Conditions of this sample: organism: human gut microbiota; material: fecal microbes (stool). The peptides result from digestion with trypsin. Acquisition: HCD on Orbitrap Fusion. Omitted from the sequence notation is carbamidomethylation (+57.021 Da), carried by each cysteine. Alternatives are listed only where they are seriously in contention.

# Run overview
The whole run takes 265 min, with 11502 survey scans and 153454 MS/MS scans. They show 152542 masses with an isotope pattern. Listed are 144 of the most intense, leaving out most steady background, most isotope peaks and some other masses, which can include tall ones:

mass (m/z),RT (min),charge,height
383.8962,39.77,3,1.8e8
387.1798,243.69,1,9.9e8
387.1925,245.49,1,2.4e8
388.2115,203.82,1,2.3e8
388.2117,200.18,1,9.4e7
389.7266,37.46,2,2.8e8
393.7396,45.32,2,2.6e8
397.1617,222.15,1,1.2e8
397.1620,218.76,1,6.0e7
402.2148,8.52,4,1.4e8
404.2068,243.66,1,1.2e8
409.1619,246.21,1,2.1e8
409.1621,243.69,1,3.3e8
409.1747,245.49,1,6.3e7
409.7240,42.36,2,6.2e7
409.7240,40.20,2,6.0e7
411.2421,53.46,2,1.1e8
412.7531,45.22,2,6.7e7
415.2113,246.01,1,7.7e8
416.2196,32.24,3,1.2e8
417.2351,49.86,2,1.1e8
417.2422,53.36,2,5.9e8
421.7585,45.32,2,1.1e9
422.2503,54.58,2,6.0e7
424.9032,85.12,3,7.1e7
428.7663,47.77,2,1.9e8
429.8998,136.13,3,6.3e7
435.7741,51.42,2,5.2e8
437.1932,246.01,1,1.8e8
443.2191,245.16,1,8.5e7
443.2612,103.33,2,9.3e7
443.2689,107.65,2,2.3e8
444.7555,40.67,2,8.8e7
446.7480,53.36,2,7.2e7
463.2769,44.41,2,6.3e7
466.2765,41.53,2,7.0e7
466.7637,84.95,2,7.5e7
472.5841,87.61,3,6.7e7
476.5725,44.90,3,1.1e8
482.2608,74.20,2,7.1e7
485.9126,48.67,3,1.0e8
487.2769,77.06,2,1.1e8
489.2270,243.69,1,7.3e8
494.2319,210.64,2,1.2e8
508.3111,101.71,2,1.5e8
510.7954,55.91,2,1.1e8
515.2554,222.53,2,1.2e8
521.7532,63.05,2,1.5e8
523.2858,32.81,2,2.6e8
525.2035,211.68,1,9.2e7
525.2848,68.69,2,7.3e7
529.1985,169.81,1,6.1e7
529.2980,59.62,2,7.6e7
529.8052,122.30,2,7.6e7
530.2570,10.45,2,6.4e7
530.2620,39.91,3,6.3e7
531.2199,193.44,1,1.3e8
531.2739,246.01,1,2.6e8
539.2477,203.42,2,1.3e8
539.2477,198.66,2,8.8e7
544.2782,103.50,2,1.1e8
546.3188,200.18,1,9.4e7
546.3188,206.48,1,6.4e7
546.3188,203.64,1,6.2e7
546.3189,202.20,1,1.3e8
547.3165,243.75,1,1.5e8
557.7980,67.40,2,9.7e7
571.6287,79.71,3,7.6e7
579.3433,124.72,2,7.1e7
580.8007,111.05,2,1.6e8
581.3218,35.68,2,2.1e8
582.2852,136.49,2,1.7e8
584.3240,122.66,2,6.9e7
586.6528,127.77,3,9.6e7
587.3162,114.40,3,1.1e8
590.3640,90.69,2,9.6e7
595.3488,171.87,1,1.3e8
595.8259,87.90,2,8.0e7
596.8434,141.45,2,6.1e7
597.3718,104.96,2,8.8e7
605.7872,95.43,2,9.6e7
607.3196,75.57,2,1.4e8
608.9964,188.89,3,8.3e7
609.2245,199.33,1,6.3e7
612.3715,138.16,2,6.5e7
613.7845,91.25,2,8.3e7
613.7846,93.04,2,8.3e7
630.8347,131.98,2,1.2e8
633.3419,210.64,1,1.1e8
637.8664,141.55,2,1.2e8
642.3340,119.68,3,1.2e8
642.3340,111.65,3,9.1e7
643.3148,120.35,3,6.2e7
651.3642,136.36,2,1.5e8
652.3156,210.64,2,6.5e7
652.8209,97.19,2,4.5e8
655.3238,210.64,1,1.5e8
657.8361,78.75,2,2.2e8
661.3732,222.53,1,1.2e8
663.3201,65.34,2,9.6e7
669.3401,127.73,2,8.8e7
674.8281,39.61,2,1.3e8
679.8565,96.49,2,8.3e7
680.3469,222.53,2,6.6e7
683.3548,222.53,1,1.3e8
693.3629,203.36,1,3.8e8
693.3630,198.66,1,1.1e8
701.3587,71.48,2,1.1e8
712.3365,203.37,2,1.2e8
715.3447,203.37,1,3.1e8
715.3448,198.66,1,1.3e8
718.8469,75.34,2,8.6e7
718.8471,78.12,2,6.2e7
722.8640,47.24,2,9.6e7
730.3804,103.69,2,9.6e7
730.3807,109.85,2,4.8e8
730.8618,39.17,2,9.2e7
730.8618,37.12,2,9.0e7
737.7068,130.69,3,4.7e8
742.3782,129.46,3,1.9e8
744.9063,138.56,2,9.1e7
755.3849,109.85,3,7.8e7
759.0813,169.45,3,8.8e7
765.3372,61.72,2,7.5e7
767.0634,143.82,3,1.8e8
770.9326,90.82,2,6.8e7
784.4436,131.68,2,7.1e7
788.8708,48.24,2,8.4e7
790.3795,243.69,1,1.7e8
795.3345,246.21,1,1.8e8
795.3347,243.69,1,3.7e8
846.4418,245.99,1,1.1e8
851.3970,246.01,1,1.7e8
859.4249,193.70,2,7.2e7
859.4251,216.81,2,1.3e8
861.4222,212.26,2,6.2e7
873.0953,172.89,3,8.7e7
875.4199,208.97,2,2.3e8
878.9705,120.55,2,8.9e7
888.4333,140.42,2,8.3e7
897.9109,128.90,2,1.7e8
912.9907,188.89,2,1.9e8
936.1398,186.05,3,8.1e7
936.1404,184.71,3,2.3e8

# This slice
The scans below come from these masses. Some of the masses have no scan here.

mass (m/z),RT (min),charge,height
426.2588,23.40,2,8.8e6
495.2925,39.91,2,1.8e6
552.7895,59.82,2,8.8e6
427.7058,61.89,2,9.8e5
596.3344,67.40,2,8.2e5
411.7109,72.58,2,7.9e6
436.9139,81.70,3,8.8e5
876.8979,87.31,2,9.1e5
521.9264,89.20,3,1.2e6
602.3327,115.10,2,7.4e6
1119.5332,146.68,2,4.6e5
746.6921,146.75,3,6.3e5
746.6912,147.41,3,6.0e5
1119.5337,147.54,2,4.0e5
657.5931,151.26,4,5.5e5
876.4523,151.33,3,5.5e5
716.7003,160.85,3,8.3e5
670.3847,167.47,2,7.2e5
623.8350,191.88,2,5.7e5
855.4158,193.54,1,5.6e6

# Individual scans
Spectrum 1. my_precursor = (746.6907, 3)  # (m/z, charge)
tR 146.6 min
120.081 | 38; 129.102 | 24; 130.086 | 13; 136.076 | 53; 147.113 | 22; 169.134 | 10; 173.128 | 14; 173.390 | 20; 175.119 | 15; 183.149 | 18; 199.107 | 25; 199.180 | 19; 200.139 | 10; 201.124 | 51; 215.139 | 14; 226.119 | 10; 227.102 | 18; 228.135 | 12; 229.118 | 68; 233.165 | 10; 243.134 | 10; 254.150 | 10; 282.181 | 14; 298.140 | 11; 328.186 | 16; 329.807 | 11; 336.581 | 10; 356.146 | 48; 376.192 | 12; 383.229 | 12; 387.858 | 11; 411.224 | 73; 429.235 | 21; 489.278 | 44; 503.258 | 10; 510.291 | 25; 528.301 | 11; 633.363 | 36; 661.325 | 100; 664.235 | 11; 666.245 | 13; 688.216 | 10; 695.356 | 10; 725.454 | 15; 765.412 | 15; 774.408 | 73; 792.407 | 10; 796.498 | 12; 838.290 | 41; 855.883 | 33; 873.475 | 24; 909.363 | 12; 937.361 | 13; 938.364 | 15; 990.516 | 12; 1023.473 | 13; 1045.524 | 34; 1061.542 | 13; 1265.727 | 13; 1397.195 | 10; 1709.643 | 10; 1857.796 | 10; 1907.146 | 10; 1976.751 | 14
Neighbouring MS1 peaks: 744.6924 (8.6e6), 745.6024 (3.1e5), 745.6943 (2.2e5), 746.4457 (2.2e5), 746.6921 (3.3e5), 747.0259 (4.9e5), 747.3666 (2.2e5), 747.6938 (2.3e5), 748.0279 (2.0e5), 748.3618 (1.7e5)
Annotation: 136.076 immonium Y; 175.119 y1+; 199.107 int. PE-CO; 200.139 int. IN-CO; 201.124 a2+; 227.102 int. PE; 228.135 int. IN; 229.118 b2+; 328.186 b3+; 356.146 int. PEE; 376.192 y3+; 411.224 b4-H2O+; 429.235 b4+; 489.278 y4+; 510.291 b5-H2O+; 528.301 b5+; 661.325 y6+; 666.245 int. PEEYM(+15.99); 774.408 y7+; 855.883 y15++; 873.475 y8+; 1045.524 y10+
Proposed peptide: VEVTVPEEYM(+15.99)GDVIGDINSR
Probability: 99%

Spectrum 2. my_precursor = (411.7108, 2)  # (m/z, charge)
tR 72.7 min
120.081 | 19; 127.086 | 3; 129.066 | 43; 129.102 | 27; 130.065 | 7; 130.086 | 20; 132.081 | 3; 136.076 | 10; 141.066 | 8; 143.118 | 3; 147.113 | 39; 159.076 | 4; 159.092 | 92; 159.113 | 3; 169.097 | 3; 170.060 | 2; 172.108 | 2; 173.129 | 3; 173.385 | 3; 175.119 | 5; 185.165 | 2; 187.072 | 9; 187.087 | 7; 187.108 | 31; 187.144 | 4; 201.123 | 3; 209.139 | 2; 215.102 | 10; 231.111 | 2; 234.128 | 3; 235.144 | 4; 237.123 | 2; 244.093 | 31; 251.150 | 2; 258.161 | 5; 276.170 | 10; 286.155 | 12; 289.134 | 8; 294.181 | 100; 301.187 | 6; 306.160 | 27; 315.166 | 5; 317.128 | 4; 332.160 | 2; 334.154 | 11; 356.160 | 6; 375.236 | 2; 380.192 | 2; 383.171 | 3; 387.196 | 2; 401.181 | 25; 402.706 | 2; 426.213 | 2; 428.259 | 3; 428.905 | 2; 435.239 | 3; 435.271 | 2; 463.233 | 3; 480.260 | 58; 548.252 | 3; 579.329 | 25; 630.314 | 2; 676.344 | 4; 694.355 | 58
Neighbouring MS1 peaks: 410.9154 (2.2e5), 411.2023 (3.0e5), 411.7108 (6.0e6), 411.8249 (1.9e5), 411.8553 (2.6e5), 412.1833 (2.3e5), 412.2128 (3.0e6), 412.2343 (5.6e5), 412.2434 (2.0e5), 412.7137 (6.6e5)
Annotation: 120.081 immonium F; 129.066 b2+; 129.102 y1-H2O+; 130.086 y1-NH3+; 147.113 y1+; 159.076 int. AD-CO; 159.092 immonium W; 187.072 int. AD; 187.108 int. DV-CO; 215.102 int. DV; 244.093 b3+; 258.161 int. VW-CO; 276.170 y2-H2O+; 286.155 int. VW; 294.181 y2+; 306.160 int. WF-CO; 334.154 int. WF; 401.181 int. DVW; 402.706 precursor-H2O++; 463.233 y3-NH3+; 480.260 y3+; 548.252 int. DVWF; 579.329 y4+; 676.344 y5-H2O+; 694.355 y5+
Proposed peptide: GADVWFK
Probability: 80%
Other possibilities: none of these (confidence 20%)

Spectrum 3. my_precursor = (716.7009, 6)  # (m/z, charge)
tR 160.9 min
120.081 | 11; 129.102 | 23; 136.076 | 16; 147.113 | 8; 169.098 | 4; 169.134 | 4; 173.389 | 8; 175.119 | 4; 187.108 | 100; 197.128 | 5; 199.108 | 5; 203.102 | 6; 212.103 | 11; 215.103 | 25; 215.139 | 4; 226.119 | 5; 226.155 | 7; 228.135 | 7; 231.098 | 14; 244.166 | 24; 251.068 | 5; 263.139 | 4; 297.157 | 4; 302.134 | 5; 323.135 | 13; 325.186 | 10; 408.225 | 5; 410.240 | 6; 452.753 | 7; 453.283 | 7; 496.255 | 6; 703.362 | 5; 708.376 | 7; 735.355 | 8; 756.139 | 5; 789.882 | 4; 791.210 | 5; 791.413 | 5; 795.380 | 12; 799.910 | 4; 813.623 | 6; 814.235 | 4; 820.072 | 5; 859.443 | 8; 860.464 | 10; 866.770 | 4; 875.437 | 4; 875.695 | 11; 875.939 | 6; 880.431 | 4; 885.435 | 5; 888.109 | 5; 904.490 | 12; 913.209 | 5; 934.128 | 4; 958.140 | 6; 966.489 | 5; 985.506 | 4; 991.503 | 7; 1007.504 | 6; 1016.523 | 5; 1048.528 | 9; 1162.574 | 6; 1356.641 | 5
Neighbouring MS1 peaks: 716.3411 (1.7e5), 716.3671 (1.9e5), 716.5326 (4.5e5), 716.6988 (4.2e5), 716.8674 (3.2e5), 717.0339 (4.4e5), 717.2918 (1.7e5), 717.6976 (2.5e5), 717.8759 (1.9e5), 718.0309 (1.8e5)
Annotation: 120.081 immonium F; 129.102 y1-H2O+; 136.076 immonium Y; 147.113 y1+; 169.098 int. AP; 169.134 int. PV-CO; 187.108 a2+; 197.128 int. PV; 212.103 int. PN; 215.103 b2+; 226.119 int. PGA; 226.155 y2-H2O+; 228.135 int. NL; 244.166 y2+; 297.157 int. PGAA; 325.186 int. PNL; 410.240 int. PGAAL; 452.753 y8++; 453.283 int. PNLK; 703.362 y13-CH4SO++; 708.376 y6+; 735.355 y13++; 820.072 y21+++; 859.443 precursor^5; 888.109 y23+++; 904.490 y8+; 966.489 b19-H2O++
Proposed peptide: DVEPNLKPGAALAFAHGFNIHYGYIKPSEDHPVFM(+15.99)VAPK as its M+2 isotope
Probability: 60%
Other possibilities: none of these (confidence 40%)

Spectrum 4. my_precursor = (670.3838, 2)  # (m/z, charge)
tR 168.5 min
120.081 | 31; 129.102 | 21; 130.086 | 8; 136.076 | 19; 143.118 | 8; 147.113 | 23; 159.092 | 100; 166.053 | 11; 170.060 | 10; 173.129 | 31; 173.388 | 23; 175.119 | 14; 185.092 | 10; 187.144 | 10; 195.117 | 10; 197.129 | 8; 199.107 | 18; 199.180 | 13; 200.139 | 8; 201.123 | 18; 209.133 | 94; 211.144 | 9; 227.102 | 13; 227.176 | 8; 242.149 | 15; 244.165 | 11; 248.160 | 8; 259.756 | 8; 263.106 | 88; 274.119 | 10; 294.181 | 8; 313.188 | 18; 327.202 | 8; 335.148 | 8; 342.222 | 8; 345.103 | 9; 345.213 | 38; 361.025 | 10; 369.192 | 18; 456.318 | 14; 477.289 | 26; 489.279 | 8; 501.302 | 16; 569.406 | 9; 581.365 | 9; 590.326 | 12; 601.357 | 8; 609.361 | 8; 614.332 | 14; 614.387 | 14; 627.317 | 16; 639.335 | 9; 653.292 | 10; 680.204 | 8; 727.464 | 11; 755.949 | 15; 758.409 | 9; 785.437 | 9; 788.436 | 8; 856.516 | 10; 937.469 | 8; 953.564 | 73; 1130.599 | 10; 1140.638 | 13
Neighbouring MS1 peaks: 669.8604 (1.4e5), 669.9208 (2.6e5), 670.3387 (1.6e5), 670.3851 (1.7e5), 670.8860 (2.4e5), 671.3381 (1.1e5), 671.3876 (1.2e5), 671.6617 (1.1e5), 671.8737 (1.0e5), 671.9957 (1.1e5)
Annotation: 129.102 y1-H2O+; 130.086 y1-NH3+; 147.113 y1+; 159.092 immonium W; 173.129 a2+; 201.123 b2+; 248.160 y2+; 327.202 y3-H2O+; 345.213 y3+; 369.192 b3-H2O+; 477.289 y9++; 501.302 y5+; 609.361 int. PELIGV; 614.387 y6+; 727.464 y7+; 856.516 y8+; 953.564 y9+
Proposed peptide: LSWPELIGVPTK
Probability: 99%

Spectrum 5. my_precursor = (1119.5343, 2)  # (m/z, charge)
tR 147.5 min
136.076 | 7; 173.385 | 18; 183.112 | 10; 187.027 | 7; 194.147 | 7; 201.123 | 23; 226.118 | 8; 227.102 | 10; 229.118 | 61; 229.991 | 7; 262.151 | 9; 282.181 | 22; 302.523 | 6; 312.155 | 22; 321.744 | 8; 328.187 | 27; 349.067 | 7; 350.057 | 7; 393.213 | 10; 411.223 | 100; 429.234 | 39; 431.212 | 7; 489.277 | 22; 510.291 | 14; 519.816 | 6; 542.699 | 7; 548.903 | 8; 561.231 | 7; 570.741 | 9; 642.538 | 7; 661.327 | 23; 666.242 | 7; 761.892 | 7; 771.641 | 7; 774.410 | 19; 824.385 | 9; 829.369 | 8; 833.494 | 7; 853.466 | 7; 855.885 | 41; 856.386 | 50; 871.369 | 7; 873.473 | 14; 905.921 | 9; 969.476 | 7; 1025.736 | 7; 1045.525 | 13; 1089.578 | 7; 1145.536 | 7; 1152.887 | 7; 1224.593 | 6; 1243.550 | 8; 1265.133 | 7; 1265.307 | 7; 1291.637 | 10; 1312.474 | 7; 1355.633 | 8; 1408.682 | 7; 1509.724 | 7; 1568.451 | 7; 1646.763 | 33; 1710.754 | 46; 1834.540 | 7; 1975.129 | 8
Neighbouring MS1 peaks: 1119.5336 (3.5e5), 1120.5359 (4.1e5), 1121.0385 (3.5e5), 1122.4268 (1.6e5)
Same neutral mass as scan 1, at another charge. Recurring here: that scan's b3+, b4+, y4+, y6+, y7+, y8+, y10+ and y15++.
Annotation: 136.076 immonium Y; 201.123 a2+; 227.102 int. PE; 229.118 b2+; 262.151 y2+; 328.187 b3+; 411.223 b4-H2O+; 429.234 b4+; 489.277 y4+; 510.291 b5-H2O+; 661.327 y6+; 666.242 int. PEEYM(+15.99); 774.410 y7+; 855.885 y15++; 856.386 y15++ M+1; 873.473 y8+; 1045.525 y10+; 1355.633 y12+; 1646.763 y15-CH4SO+; 1710.754 y15+
Proposed peptide: VEVTVPEEYM(+15.99)GDVIGDINSR
Probability: 99%

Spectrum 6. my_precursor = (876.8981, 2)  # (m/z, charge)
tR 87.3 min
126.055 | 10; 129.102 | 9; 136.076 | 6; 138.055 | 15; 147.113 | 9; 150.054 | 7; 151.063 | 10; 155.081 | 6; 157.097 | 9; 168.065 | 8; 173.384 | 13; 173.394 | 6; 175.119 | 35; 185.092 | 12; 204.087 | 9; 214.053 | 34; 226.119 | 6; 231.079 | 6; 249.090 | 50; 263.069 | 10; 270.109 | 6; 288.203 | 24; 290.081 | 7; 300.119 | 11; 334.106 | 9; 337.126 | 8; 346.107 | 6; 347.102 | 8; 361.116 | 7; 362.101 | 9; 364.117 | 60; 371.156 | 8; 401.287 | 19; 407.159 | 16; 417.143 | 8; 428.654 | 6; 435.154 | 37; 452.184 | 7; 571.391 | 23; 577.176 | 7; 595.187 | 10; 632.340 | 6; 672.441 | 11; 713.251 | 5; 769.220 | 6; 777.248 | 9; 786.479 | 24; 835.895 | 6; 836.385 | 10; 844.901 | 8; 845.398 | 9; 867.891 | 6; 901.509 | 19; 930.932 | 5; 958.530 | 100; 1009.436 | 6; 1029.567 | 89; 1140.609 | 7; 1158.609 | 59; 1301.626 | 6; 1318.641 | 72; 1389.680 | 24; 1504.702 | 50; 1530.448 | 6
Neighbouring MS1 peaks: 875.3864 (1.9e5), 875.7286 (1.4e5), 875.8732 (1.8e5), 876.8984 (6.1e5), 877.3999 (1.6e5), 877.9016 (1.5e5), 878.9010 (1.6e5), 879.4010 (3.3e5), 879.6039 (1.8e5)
Annotation: 175.119 y1+; 185.092 b2-CH4SO+; 231.079 b2-H2O+; 249.090 b2+; 263.069 int. M(+15.99)D; 288.203 y2+; 290.081 int. CE; 300.119 b3-CH4SO+; 334.106 int. M(+15.99)DA; 346.107 b3-H2O+; 347.102 int. DAC; 361.116 int. ACE; 364.117 b3+; 371.156 b4-CH4SO+; 401.287 y3+; 407.159 a4+; 417.143 b4-H2O+; 435.154 b4+; 571.391 y5+; 577.176 b5-H2O+; 595.187 b5+; 672.441 y6+; 777.248 b7-H2O+; 786.479 y7+; 844.901 precursor-CH4SO++; 845.398 precursor-CH4SO++ M+1; 867.891 precursor-H2O++; 901.509 y8+; 958.530 y9+; 1029.567 y10+; 1140.609 y11-H2O+; 1158.609 y11+; 1318.641 y12+; 1389.680 y13+; 1504.702 y14+
Proposed peptide: TM(+15.99)DACEAGDNTGLLLR
Probability: 99%

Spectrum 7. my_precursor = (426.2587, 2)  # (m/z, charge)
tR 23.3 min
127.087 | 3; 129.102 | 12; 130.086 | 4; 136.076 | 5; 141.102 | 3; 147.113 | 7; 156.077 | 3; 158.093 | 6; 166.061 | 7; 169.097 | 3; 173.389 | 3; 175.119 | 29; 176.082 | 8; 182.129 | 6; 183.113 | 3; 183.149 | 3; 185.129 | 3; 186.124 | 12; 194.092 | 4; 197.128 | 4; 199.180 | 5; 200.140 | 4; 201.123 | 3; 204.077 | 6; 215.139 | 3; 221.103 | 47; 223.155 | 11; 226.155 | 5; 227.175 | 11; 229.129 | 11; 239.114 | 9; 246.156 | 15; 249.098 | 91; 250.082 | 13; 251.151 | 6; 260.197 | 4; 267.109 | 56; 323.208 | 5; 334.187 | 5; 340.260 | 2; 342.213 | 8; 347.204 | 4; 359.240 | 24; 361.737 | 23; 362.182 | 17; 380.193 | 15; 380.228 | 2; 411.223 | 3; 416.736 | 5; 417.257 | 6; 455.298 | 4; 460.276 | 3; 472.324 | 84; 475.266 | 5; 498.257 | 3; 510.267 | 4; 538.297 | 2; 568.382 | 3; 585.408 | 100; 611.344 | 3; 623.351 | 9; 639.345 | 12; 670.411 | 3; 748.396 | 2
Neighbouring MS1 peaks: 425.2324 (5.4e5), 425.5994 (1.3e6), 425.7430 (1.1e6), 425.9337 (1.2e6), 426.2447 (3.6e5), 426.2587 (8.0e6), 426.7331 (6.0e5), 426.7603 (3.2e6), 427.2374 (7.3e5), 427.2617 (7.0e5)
Annotation: 158.093 y1-NH3+; 175.119 y1+; 185.129 int. LA; 199.180 int. IL-CO; 223.155 int. HI-CO; 227.175 int. IL; 229.129 y2-NH3+; 239.114 a2+; 246.156 y2+; 249.098 b2-H2O+; 251.151 int. HI; 267.109 b2+; 340.260 int. ILL; 342.213 y3-NH3+; 359.240 y3+; 361.737 y6++; 362.182 b3-H2O+; 380.193 b3+; 417.257 precursor-H2O++; 455.298 y4-NH3+; 472.324 y4+; 475.266 b4-H2O+; 568.382 y5-NH3+; 585.408 y5+
Proposed peptide: EHILLAR
Probability: 95%

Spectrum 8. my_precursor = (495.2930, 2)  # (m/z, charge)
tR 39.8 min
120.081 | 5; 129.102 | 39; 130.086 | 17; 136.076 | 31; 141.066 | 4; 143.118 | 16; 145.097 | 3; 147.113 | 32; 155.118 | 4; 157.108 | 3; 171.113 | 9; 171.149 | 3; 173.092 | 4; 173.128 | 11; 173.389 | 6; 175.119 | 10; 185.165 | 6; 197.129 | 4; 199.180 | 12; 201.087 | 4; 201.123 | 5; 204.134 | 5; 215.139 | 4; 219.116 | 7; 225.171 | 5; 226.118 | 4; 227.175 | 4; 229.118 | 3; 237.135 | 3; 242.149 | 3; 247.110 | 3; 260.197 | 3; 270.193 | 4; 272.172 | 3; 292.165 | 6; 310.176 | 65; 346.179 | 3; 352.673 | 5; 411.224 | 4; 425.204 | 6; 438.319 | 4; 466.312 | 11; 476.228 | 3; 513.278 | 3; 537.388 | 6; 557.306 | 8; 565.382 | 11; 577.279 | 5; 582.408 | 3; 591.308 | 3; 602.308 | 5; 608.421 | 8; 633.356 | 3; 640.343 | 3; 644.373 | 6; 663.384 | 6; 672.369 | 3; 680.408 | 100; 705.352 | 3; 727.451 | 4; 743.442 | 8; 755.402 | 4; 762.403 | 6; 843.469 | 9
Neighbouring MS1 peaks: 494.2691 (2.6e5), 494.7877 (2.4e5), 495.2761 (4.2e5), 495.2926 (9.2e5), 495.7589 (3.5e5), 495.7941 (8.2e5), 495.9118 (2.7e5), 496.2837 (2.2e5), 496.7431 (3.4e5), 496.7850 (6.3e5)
Annotation: 129.102 y1-H2O+; 130.086 y1-NH3+; 136.076 immonium Y; 147.113 y1+; 197.129 int. PV; 270.193 b2+; 292.165 y2-H2O+; 310.176 y2+; 411.224 int. PVVD; 425.204 y3+; 438.319 a4+; 466.312 b4+; 537.388 a5+; 565.382 b5+; 663.384 b6-NH3+; 680.408 b6+; 843.469 b7+
Proposed peptide: RLPVVDYK
Probability: 99%

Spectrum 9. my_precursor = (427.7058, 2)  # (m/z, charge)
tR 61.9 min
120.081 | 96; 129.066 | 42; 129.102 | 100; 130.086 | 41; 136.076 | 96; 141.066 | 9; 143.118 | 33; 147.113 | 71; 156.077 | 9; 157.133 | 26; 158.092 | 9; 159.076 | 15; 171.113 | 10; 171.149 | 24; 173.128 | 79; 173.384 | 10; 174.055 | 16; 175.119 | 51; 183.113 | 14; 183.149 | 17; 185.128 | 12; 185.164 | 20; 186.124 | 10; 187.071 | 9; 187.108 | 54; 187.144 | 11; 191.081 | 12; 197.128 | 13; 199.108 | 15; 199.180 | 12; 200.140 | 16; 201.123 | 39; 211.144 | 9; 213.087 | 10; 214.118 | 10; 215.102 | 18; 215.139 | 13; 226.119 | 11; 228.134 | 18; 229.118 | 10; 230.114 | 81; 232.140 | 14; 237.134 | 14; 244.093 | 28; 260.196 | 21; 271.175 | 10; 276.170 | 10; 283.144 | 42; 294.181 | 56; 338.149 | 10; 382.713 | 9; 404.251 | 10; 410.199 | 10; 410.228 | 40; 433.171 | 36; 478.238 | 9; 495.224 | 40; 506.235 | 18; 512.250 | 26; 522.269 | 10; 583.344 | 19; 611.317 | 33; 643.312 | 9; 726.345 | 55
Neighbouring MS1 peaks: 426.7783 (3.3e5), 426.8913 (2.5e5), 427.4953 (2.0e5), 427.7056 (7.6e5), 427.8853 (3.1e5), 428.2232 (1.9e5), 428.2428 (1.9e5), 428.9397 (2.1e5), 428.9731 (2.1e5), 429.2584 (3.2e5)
Annotation: 120.081 immonium F; 129.066 b2+; 129.102 y1-H2O+; 130.086 y1-NH3+; 147.113 y1+; 244.093 b3+; 276.170 y2-H2O+; 294.181 y2+; 433.171 int. DVW(+31.99); 495.224 y3-NH3+; 512.250 y3+; 611.317 y4+; 726.345 y5+
Proposed peptide: GADVW(+31.99)FK
Probability: 90%

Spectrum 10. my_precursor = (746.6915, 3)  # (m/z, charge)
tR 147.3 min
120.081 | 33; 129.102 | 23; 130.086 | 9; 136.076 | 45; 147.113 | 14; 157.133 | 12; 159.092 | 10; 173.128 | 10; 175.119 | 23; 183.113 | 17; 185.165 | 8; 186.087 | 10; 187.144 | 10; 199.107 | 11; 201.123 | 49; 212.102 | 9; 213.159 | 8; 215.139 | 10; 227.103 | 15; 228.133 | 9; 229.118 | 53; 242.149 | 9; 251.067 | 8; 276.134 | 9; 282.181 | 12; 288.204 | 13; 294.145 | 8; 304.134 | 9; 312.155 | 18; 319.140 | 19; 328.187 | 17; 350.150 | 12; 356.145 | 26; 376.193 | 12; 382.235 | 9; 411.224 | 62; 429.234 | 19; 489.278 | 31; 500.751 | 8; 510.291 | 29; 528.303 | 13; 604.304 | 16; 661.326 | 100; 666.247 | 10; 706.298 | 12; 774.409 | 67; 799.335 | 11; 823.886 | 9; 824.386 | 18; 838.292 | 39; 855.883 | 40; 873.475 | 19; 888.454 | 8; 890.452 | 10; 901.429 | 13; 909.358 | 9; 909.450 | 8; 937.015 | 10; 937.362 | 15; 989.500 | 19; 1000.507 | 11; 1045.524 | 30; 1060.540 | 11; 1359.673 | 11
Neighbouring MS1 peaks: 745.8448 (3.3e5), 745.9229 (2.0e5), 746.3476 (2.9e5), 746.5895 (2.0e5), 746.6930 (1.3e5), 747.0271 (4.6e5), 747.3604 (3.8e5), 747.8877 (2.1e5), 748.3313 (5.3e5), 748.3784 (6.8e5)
The same neutral mass as scan 5, in a different charge state and at about the same time. Recurring here: scan 5's b3+, b4+, y4+, y6+, y7+, y8+, y10+ and y15++.
Annotation: 136.076 immonium Y; 175.119 y1+; 185.165 int. VI-CO; 199.107 int. PE-CO; 201.123 a2+; 213.159 int. VI; 227.103 int. PE; 228.133 int. IN; 229.118 b2+; 294.145 y5-NH3++; 328.187 b3+; 356.145 int. PEE; 376.193 y3+; 411.224 b4-H2O+; 429.234 b4+; 489.278 y4+; 510.291 b5-H2O+; 528.303 b5+; 604.304 y5+; 661.326 y6+; 666.247 int. PEEYM(+15.99); 774.409 y7+; 823.886 y15-CH4SO++; 824.386 y15-CH4SO++ M+1; 855.883 y15++; 873.475 y8+; 1045.524 y10+
Proposed peptide: VEVTVPEEYM(+15.99)GDVIGDINSR
Probability: 99%

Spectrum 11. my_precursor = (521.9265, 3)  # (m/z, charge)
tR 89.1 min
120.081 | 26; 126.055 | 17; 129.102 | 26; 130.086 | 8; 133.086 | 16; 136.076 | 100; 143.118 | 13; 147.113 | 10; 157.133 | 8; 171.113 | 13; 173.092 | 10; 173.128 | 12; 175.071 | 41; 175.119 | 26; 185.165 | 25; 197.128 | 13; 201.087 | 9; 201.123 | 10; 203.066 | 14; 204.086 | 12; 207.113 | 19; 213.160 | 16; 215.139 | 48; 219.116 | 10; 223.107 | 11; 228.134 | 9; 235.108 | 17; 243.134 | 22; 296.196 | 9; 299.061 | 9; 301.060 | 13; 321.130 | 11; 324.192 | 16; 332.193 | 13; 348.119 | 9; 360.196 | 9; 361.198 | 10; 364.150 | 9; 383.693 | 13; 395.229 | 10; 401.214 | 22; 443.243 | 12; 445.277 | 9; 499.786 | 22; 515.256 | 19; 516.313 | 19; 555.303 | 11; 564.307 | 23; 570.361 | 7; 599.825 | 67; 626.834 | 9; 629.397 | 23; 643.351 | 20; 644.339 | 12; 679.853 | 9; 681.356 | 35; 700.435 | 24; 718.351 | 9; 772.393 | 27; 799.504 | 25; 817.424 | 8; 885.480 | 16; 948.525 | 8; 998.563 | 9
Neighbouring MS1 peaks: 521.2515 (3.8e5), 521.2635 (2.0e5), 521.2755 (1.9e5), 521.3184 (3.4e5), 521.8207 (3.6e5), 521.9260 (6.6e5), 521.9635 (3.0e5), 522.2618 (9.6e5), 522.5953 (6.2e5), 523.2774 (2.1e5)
Annotation: 136.076 immonium Y; 173.092 int. AE-CO; 175.071 a2+; 175.119 y1+; 201.087 int. AE; 203.066 b2+; 207.113 int. YA-CO; 215.139 int. EL-CO; 235.108 int. YA; 243.134 int. EL; 348.119 b3-H2O+; 364.150 int. YAE; 401.214 y3+; 443.243 y7++; 499.786 y8++; 515.256 y4+; 555.303 y9-H2O++; 564.307 y9++; 599.825 y10++; 643.351 y5+; 681.356 y11++; 772.393 y6+; 885.480 y7+; 998.563 y8+
Proposed peptide: DSYAELLEKNPER
Probability: 99%

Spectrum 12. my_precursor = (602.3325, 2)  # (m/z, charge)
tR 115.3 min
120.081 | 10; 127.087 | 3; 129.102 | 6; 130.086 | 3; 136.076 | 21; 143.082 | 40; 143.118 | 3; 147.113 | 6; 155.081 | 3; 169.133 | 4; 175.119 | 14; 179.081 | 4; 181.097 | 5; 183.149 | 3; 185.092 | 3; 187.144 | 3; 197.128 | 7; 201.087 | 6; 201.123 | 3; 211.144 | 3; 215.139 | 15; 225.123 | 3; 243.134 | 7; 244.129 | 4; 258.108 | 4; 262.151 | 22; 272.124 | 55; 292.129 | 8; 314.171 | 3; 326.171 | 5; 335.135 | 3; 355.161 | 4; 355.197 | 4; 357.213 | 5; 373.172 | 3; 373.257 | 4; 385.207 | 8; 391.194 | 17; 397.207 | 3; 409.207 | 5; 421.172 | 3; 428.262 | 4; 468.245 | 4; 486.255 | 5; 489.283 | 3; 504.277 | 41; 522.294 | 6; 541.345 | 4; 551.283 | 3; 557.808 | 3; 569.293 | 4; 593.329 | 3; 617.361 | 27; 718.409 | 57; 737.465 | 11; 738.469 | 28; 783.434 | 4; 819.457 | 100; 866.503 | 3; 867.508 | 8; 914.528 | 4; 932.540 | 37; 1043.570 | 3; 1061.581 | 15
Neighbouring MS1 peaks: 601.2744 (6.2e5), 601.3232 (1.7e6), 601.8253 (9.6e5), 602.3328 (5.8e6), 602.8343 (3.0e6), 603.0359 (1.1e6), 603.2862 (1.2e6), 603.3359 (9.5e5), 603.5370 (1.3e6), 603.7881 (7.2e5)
Annotation: 143.082 b2+; 175.119 y1+; 187.144 int. LT-CO; 197.128 int. LT-H2O; 201.087 int. AE; 215.139 int. LT; 225.123 int. EL-H2O; 243.134 int. EL; 244.129 a3+; 262.151 y2+; 272.124 b3+; 314.171 int. AEL; 357.213 a4+; 385.207 b4+; 391.194 y3+; 468.245 b5-H2O+; 486.255 b5+; 504.277 y4+; 522.294 y9-H2O++; 557.808 y10-H2O++; 569.293 b6-H2O+; 593.329 precursor-H2O++; 617.361 y5+; 718.409 y6+; 819.457 y7+; 914.528 y8-H2O+; 932.540 y8+; 1043.570 y9-H2O+; 1061.581 y9+
Proposed peptide: AAELTTLLESR
Probability: 99%

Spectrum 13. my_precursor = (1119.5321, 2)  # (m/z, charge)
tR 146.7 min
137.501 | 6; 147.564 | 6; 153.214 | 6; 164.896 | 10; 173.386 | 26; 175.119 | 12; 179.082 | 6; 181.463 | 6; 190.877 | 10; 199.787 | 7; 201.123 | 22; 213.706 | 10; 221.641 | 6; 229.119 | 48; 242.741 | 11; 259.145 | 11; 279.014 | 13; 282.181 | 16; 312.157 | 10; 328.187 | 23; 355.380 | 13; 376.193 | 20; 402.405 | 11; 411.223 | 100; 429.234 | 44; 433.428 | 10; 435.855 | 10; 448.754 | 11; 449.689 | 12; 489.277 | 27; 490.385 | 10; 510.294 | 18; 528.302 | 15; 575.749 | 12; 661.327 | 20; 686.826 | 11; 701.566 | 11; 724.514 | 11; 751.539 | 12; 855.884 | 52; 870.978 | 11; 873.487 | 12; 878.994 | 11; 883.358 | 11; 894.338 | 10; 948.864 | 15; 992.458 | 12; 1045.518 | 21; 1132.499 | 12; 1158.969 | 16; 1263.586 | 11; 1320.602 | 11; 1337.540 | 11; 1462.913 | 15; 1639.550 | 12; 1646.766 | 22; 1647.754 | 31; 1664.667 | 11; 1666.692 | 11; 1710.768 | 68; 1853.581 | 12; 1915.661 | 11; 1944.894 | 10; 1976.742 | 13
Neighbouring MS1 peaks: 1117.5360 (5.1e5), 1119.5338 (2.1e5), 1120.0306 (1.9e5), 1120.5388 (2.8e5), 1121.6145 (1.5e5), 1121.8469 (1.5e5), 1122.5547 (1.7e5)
Same neutral mass as scan 1, at another charge and at about the same time. Shared peaks include scan 1's b5+, y1+, y3+, y4+, y6+, y8+, y10+ and y15++.
Annotation: 175.119 y1+; 201.123 a2+; 229.119 b2+; 328.187 b3+; 376.193 y3+; 411.223 b4-H2O+; 429.234 b4+; 489.277 y4+; 510.294 b5-H2O+; 528.302 b5+; 661.327 y6+; 855.884 y15++; 873.487 y8+; 1045.518 y10+; 1646.766 y15-CH4SO+; 1710.768 y15+
Proposed peptide: VEVTVPEEYM(+15.99)GDVIGDINSR
Probability: 99%

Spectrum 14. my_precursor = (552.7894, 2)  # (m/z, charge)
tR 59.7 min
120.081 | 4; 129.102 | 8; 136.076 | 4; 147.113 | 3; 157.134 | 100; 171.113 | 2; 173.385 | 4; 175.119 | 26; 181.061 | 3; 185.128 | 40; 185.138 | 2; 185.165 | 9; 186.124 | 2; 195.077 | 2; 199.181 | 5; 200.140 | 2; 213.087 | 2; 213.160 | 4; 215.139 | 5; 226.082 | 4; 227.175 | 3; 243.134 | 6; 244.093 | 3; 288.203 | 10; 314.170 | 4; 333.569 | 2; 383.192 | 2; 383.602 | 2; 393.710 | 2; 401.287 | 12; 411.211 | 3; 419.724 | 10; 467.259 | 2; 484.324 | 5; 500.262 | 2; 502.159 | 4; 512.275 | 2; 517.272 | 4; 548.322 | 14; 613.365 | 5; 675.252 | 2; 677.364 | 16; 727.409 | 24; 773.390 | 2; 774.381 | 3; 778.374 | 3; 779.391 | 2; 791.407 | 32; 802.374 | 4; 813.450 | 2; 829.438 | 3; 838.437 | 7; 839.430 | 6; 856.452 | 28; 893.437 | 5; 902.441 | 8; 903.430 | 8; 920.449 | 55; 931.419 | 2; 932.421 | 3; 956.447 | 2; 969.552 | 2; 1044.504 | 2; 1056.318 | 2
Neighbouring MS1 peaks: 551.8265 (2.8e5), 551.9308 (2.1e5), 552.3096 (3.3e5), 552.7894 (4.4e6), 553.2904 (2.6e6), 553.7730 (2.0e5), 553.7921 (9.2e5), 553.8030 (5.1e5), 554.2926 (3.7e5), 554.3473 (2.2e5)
Annotation: 157.134 a2+; 175.119 y1+; 185.128 b2+; 199.181 int. LL-CO; 215.139 int. LE-CO; 226.082 int. EN-H2O; 227.175 int. LL; 243.134 int. LE; 244.093 int. EN; 288.203 y2+; 314.170 b3+; 401.287 y3+; 484.324 y4-CH4SO+; 517.272 y8++; 548.322 y4+; 613.365 y5-CH4SO+; 677.364 y5+; 727.409 y6-CH4SO+; 773.390 y6-H2O+; 774.381 y6-NH3+; 791.407 y6+; 856.452 y7-CH4SO+; 902.441 y7-H2O+; 903.430 y7-NH3+; 920.449 y7+
Proposed peptide: ALENEM(+15.99)LLR
Probability: 99%

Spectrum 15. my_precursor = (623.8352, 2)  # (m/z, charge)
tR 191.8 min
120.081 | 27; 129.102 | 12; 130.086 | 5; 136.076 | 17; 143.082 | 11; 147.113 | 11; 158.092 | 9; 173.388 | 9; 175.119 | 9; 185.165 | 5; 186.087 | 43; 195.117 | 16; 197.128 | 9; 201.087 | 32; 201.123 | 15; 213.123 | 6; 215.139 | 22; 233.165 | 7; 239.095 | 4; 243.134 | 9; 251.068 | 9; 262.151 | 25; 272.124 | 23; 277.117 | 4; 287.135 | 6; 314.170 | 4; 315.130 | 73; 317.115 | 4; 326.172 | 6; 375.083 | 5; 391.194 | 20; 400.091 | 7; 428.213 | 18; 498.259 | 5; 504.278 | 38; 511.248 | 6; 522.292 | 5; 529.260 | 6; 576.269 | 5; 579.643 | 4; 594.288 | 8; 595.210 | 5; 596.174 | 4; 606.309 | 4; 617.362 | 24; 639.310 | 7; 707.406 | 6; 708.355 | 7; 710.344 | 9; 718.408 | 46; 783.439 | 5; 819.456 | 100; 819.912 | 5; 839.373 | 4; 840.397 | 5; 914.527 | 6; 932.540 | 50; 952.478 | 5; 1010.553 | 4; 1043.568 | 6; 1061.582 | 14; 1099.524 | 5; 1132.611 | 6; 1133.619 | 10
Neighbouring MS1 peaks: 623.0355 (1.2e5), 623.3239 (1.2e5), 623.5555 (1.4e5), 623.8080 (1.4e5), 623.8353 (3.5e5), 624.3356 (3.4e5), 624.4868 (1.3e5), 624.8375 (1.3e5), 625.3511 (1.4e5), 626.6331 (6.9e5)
Relative to scan 12, the neutral mass is about 43.01 Da heavier. The peaks in common include scan 12's y2+, y3+, y4+, y5+, y6+, y7+, y8+ and y9+. Shifted by that mass: that scan's b2+ to 186.087, b3+ to 315.130, b4+ to 428.213, b5+ to 529.260.
Annotation: 158.092 a2+; 175.119 y1+; 186.087 b2+; 197.128 int. LT-H2O; 201.087 int. AE; 215.139 int. LT; 243.134 int. EL; 262.151 y2+; 287.135 a3+; 314.170 int. AEL; 315.130 b3+; 391.194 y3+; 428.213 b4+; 504.278 y4+; 511.248 b5-H2O+; 522.292 y9-H2O++; 529.260 b5+; 617.362 y5+; 718.408 y6+; 819.456 y7+; 914.527 y8-H2O+; 932.540 y8+; 1043.568 y9-H2O+; 1061.582 y9+; 1132.611 y10+
Proposed peptide: (+43.01)-AAELTTLLESR
Probability: 90%

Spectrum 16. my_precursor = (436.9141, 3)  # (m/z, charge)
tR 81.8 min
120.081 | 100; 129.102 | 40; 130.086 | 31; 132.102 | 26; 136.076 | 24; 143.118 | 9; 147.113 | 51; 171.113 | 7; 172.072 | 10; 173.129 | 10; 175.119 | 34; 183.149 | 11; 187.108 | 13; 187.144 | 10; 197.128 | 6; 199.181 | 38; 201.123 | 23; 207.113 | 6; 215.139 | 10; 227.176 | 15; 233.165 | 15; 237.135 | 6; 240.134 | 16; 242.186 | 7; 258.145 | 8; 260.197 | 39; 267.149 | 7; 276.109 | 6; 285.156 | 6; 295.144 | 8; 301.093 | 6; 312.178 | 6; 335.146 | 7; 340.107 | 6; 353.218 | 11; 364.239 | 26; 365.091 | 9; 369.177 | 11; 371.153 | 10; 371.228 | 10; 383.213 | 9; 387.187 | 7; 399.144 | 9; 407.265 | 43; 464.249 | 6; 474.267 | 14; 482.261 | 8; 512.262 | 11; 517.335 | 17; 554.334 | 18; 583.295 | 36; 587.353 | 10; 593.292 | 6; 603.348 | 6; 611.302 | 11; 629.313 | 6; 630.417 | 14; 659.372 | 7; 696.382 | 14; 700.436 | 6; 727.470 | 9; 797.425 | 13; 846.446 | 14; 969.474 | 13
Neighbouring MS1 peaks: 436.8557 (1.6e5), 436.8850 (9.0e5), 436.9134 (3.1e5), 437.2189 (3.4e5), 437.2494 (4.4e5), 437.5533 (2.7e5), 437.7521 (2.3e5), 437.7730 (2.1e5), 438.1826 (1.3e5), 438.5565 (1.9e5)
Annotation: 175.119 y1+; 199.181 a2+; 227.176 b2+; 312.178 y2+; 383.213 y3+; 512.262 y4+; 583.295 y5+; 696.382 y6+; 797.425 y7+; 969.474 y9+
Proposed peptide: ILLGDTLAEAHR
Probability: 99%

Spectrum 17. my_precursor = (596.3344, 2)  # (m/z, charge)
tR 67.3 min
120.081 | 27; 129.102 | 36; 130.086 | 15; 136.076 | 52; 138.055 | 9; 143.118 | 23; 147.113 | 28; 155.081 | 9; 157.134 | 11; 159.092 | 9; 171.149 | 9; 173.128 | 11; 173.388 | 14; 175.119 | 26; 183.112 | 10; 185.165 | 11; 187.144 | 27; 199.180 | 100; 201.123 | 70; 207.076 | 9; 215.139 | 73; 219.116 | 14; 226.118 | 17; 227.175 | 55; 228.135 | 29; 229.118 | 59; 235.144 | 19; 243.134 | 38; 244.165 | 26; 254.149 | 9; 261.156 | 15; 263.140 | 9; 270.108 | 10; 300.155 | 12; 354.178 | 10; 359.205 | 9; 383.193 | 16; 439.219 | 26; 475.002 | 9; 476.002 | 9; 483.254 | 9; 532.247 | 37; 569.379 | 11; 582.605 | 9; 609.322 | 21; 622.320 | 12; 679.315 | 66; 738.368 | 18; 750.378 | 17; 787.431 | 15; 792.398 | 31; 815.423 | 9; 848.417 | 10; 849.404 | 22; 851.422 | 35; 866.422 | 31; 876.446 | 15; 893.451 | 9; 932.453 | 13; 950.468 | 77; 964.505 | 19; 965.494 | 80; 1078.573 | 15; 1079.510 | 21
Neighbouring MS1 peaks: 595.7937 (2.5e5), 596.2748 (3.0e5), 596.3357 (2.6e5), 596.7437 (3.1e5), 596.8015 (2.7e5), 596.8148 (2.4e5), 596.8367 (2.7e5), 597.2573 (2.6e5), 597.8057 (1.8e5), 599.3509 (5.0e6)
Annotation: 129.102 y1-H2O+; 130.086 y1-NH3+; 136.076 immonium Y; 147.113 y1+; 199.180 a2+; 227.175 b2+; 300.155 int. EGI; 439.219 y3+; 483.254 y8++; 609.322 y5+; 738.368 y6+; 848.417 y7-H2O+; 849.404 y7-NH3+; 866.422 y7+; 965.494 y8+; 1078.573 y9+
Proposed peptide: ILVQEGIYEK
Probability: 98%

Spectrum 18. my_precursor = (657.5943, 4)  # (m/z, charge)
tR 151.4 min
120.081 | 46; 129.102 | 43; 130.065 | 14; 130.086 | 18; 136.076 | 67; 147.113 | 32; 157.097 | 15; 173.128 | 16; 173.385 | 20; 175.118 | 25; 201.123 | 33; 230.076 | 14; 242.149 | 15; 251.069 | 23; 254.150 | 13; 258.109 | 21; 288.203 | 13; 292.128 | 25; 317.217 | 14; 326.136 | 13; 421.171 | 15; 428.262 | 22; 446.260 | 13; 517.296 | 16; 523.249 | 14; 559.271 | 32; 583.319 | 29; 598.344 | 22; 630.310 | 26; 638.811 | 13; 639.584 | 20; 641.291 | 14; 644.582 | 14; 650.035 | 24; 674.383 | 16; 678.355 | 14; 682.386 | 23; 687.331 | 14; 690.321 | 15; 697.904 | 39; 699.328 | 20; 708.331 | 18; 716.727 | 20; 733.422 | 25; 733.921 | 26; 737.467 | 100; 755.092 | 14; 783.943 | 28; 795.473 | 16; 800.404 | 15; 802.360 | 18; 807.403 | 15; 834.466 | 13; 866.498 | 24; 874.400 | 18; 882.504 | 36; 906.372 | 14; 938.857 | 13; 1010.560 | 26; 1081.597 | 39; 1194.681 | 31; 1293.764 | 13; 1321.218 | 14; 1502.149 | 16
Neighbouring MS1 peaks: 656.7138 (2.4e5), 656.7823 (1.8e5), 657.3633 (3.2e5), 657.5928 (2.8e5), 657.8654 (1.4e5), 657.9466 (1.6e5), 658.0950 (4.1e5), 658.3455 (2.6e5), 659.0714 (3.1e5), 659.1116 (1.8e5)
Annotation: 129.102 y1-H2O+; 130.086 y1-NH3+; 147.113 y1+; 230.076 int. GDG; 317.217 y3+; 446.260 y4+; 559.271 b5+; 583.319 y5+; 630.310 b6+; 682.386 y6+; 687.331 b7+; 697.904 y13++; 708.331 b15-H2O++; 733.422 y14++; 733.921 y14++ M+1; 783.943 y15++; 795.473 y7+; 800.404 b17-H2O++; 802.360 b8+; 834.466 y16++; 882.504 y8+; 1010.560 y9+; 1081.597 y10+; 1194.681 y11+; 1293.764 y12+
Proposed peptide: KTDDVAGDGTTTATVLAQSLVHEGLK
Probability: 99%

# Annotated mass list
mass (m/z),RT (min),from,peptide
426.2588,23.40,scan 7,EHILLAR
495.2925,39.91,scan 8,RLPVVDYK
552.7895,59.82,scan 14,ALENEM(+15.99)LLR
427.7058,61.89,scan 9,GADVW(+31.99)FK
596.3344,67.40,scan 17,ILVQEGIYEK
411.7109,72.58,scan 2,GADVWFK (uncertain)
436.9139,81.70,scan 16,ILLGDTLAEAHR
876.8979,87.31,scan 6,TM(+15.99)DACEAGDNTGLLLR
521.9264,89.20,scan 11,DSYAELLEKNPER
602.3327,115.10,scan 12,AAELTTLLESR
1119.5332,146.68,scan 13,VEVTVPEEYM(+15.99)GDVIGDINSR
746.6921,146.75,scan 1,VEVTVPEEYM(+15.99)GDVIGDINSR
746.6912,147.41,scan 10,VEVTVPEEYM(+15.99)GDVIGDINSR
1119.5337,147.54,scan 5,VEVTVPEEYM(+15.99)GDVIGDINSR
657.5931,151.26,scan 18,KTDDVAGDGTTTATVLAQSLVHEGLK
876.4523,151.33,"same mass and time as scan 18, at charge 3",KTDDVAGDGTTTATVLAQSLVHEGLK
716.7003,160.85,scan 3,DVEPNLKPGAALAFAHGFNIHYGYIKPSEDHPVFM(+15.99)VAPK as its M+2 isotope (uncertain)
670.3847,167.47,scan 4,LSWPELIGVPTK
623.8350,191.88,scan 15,(+43.01)-AAELTTLLESR
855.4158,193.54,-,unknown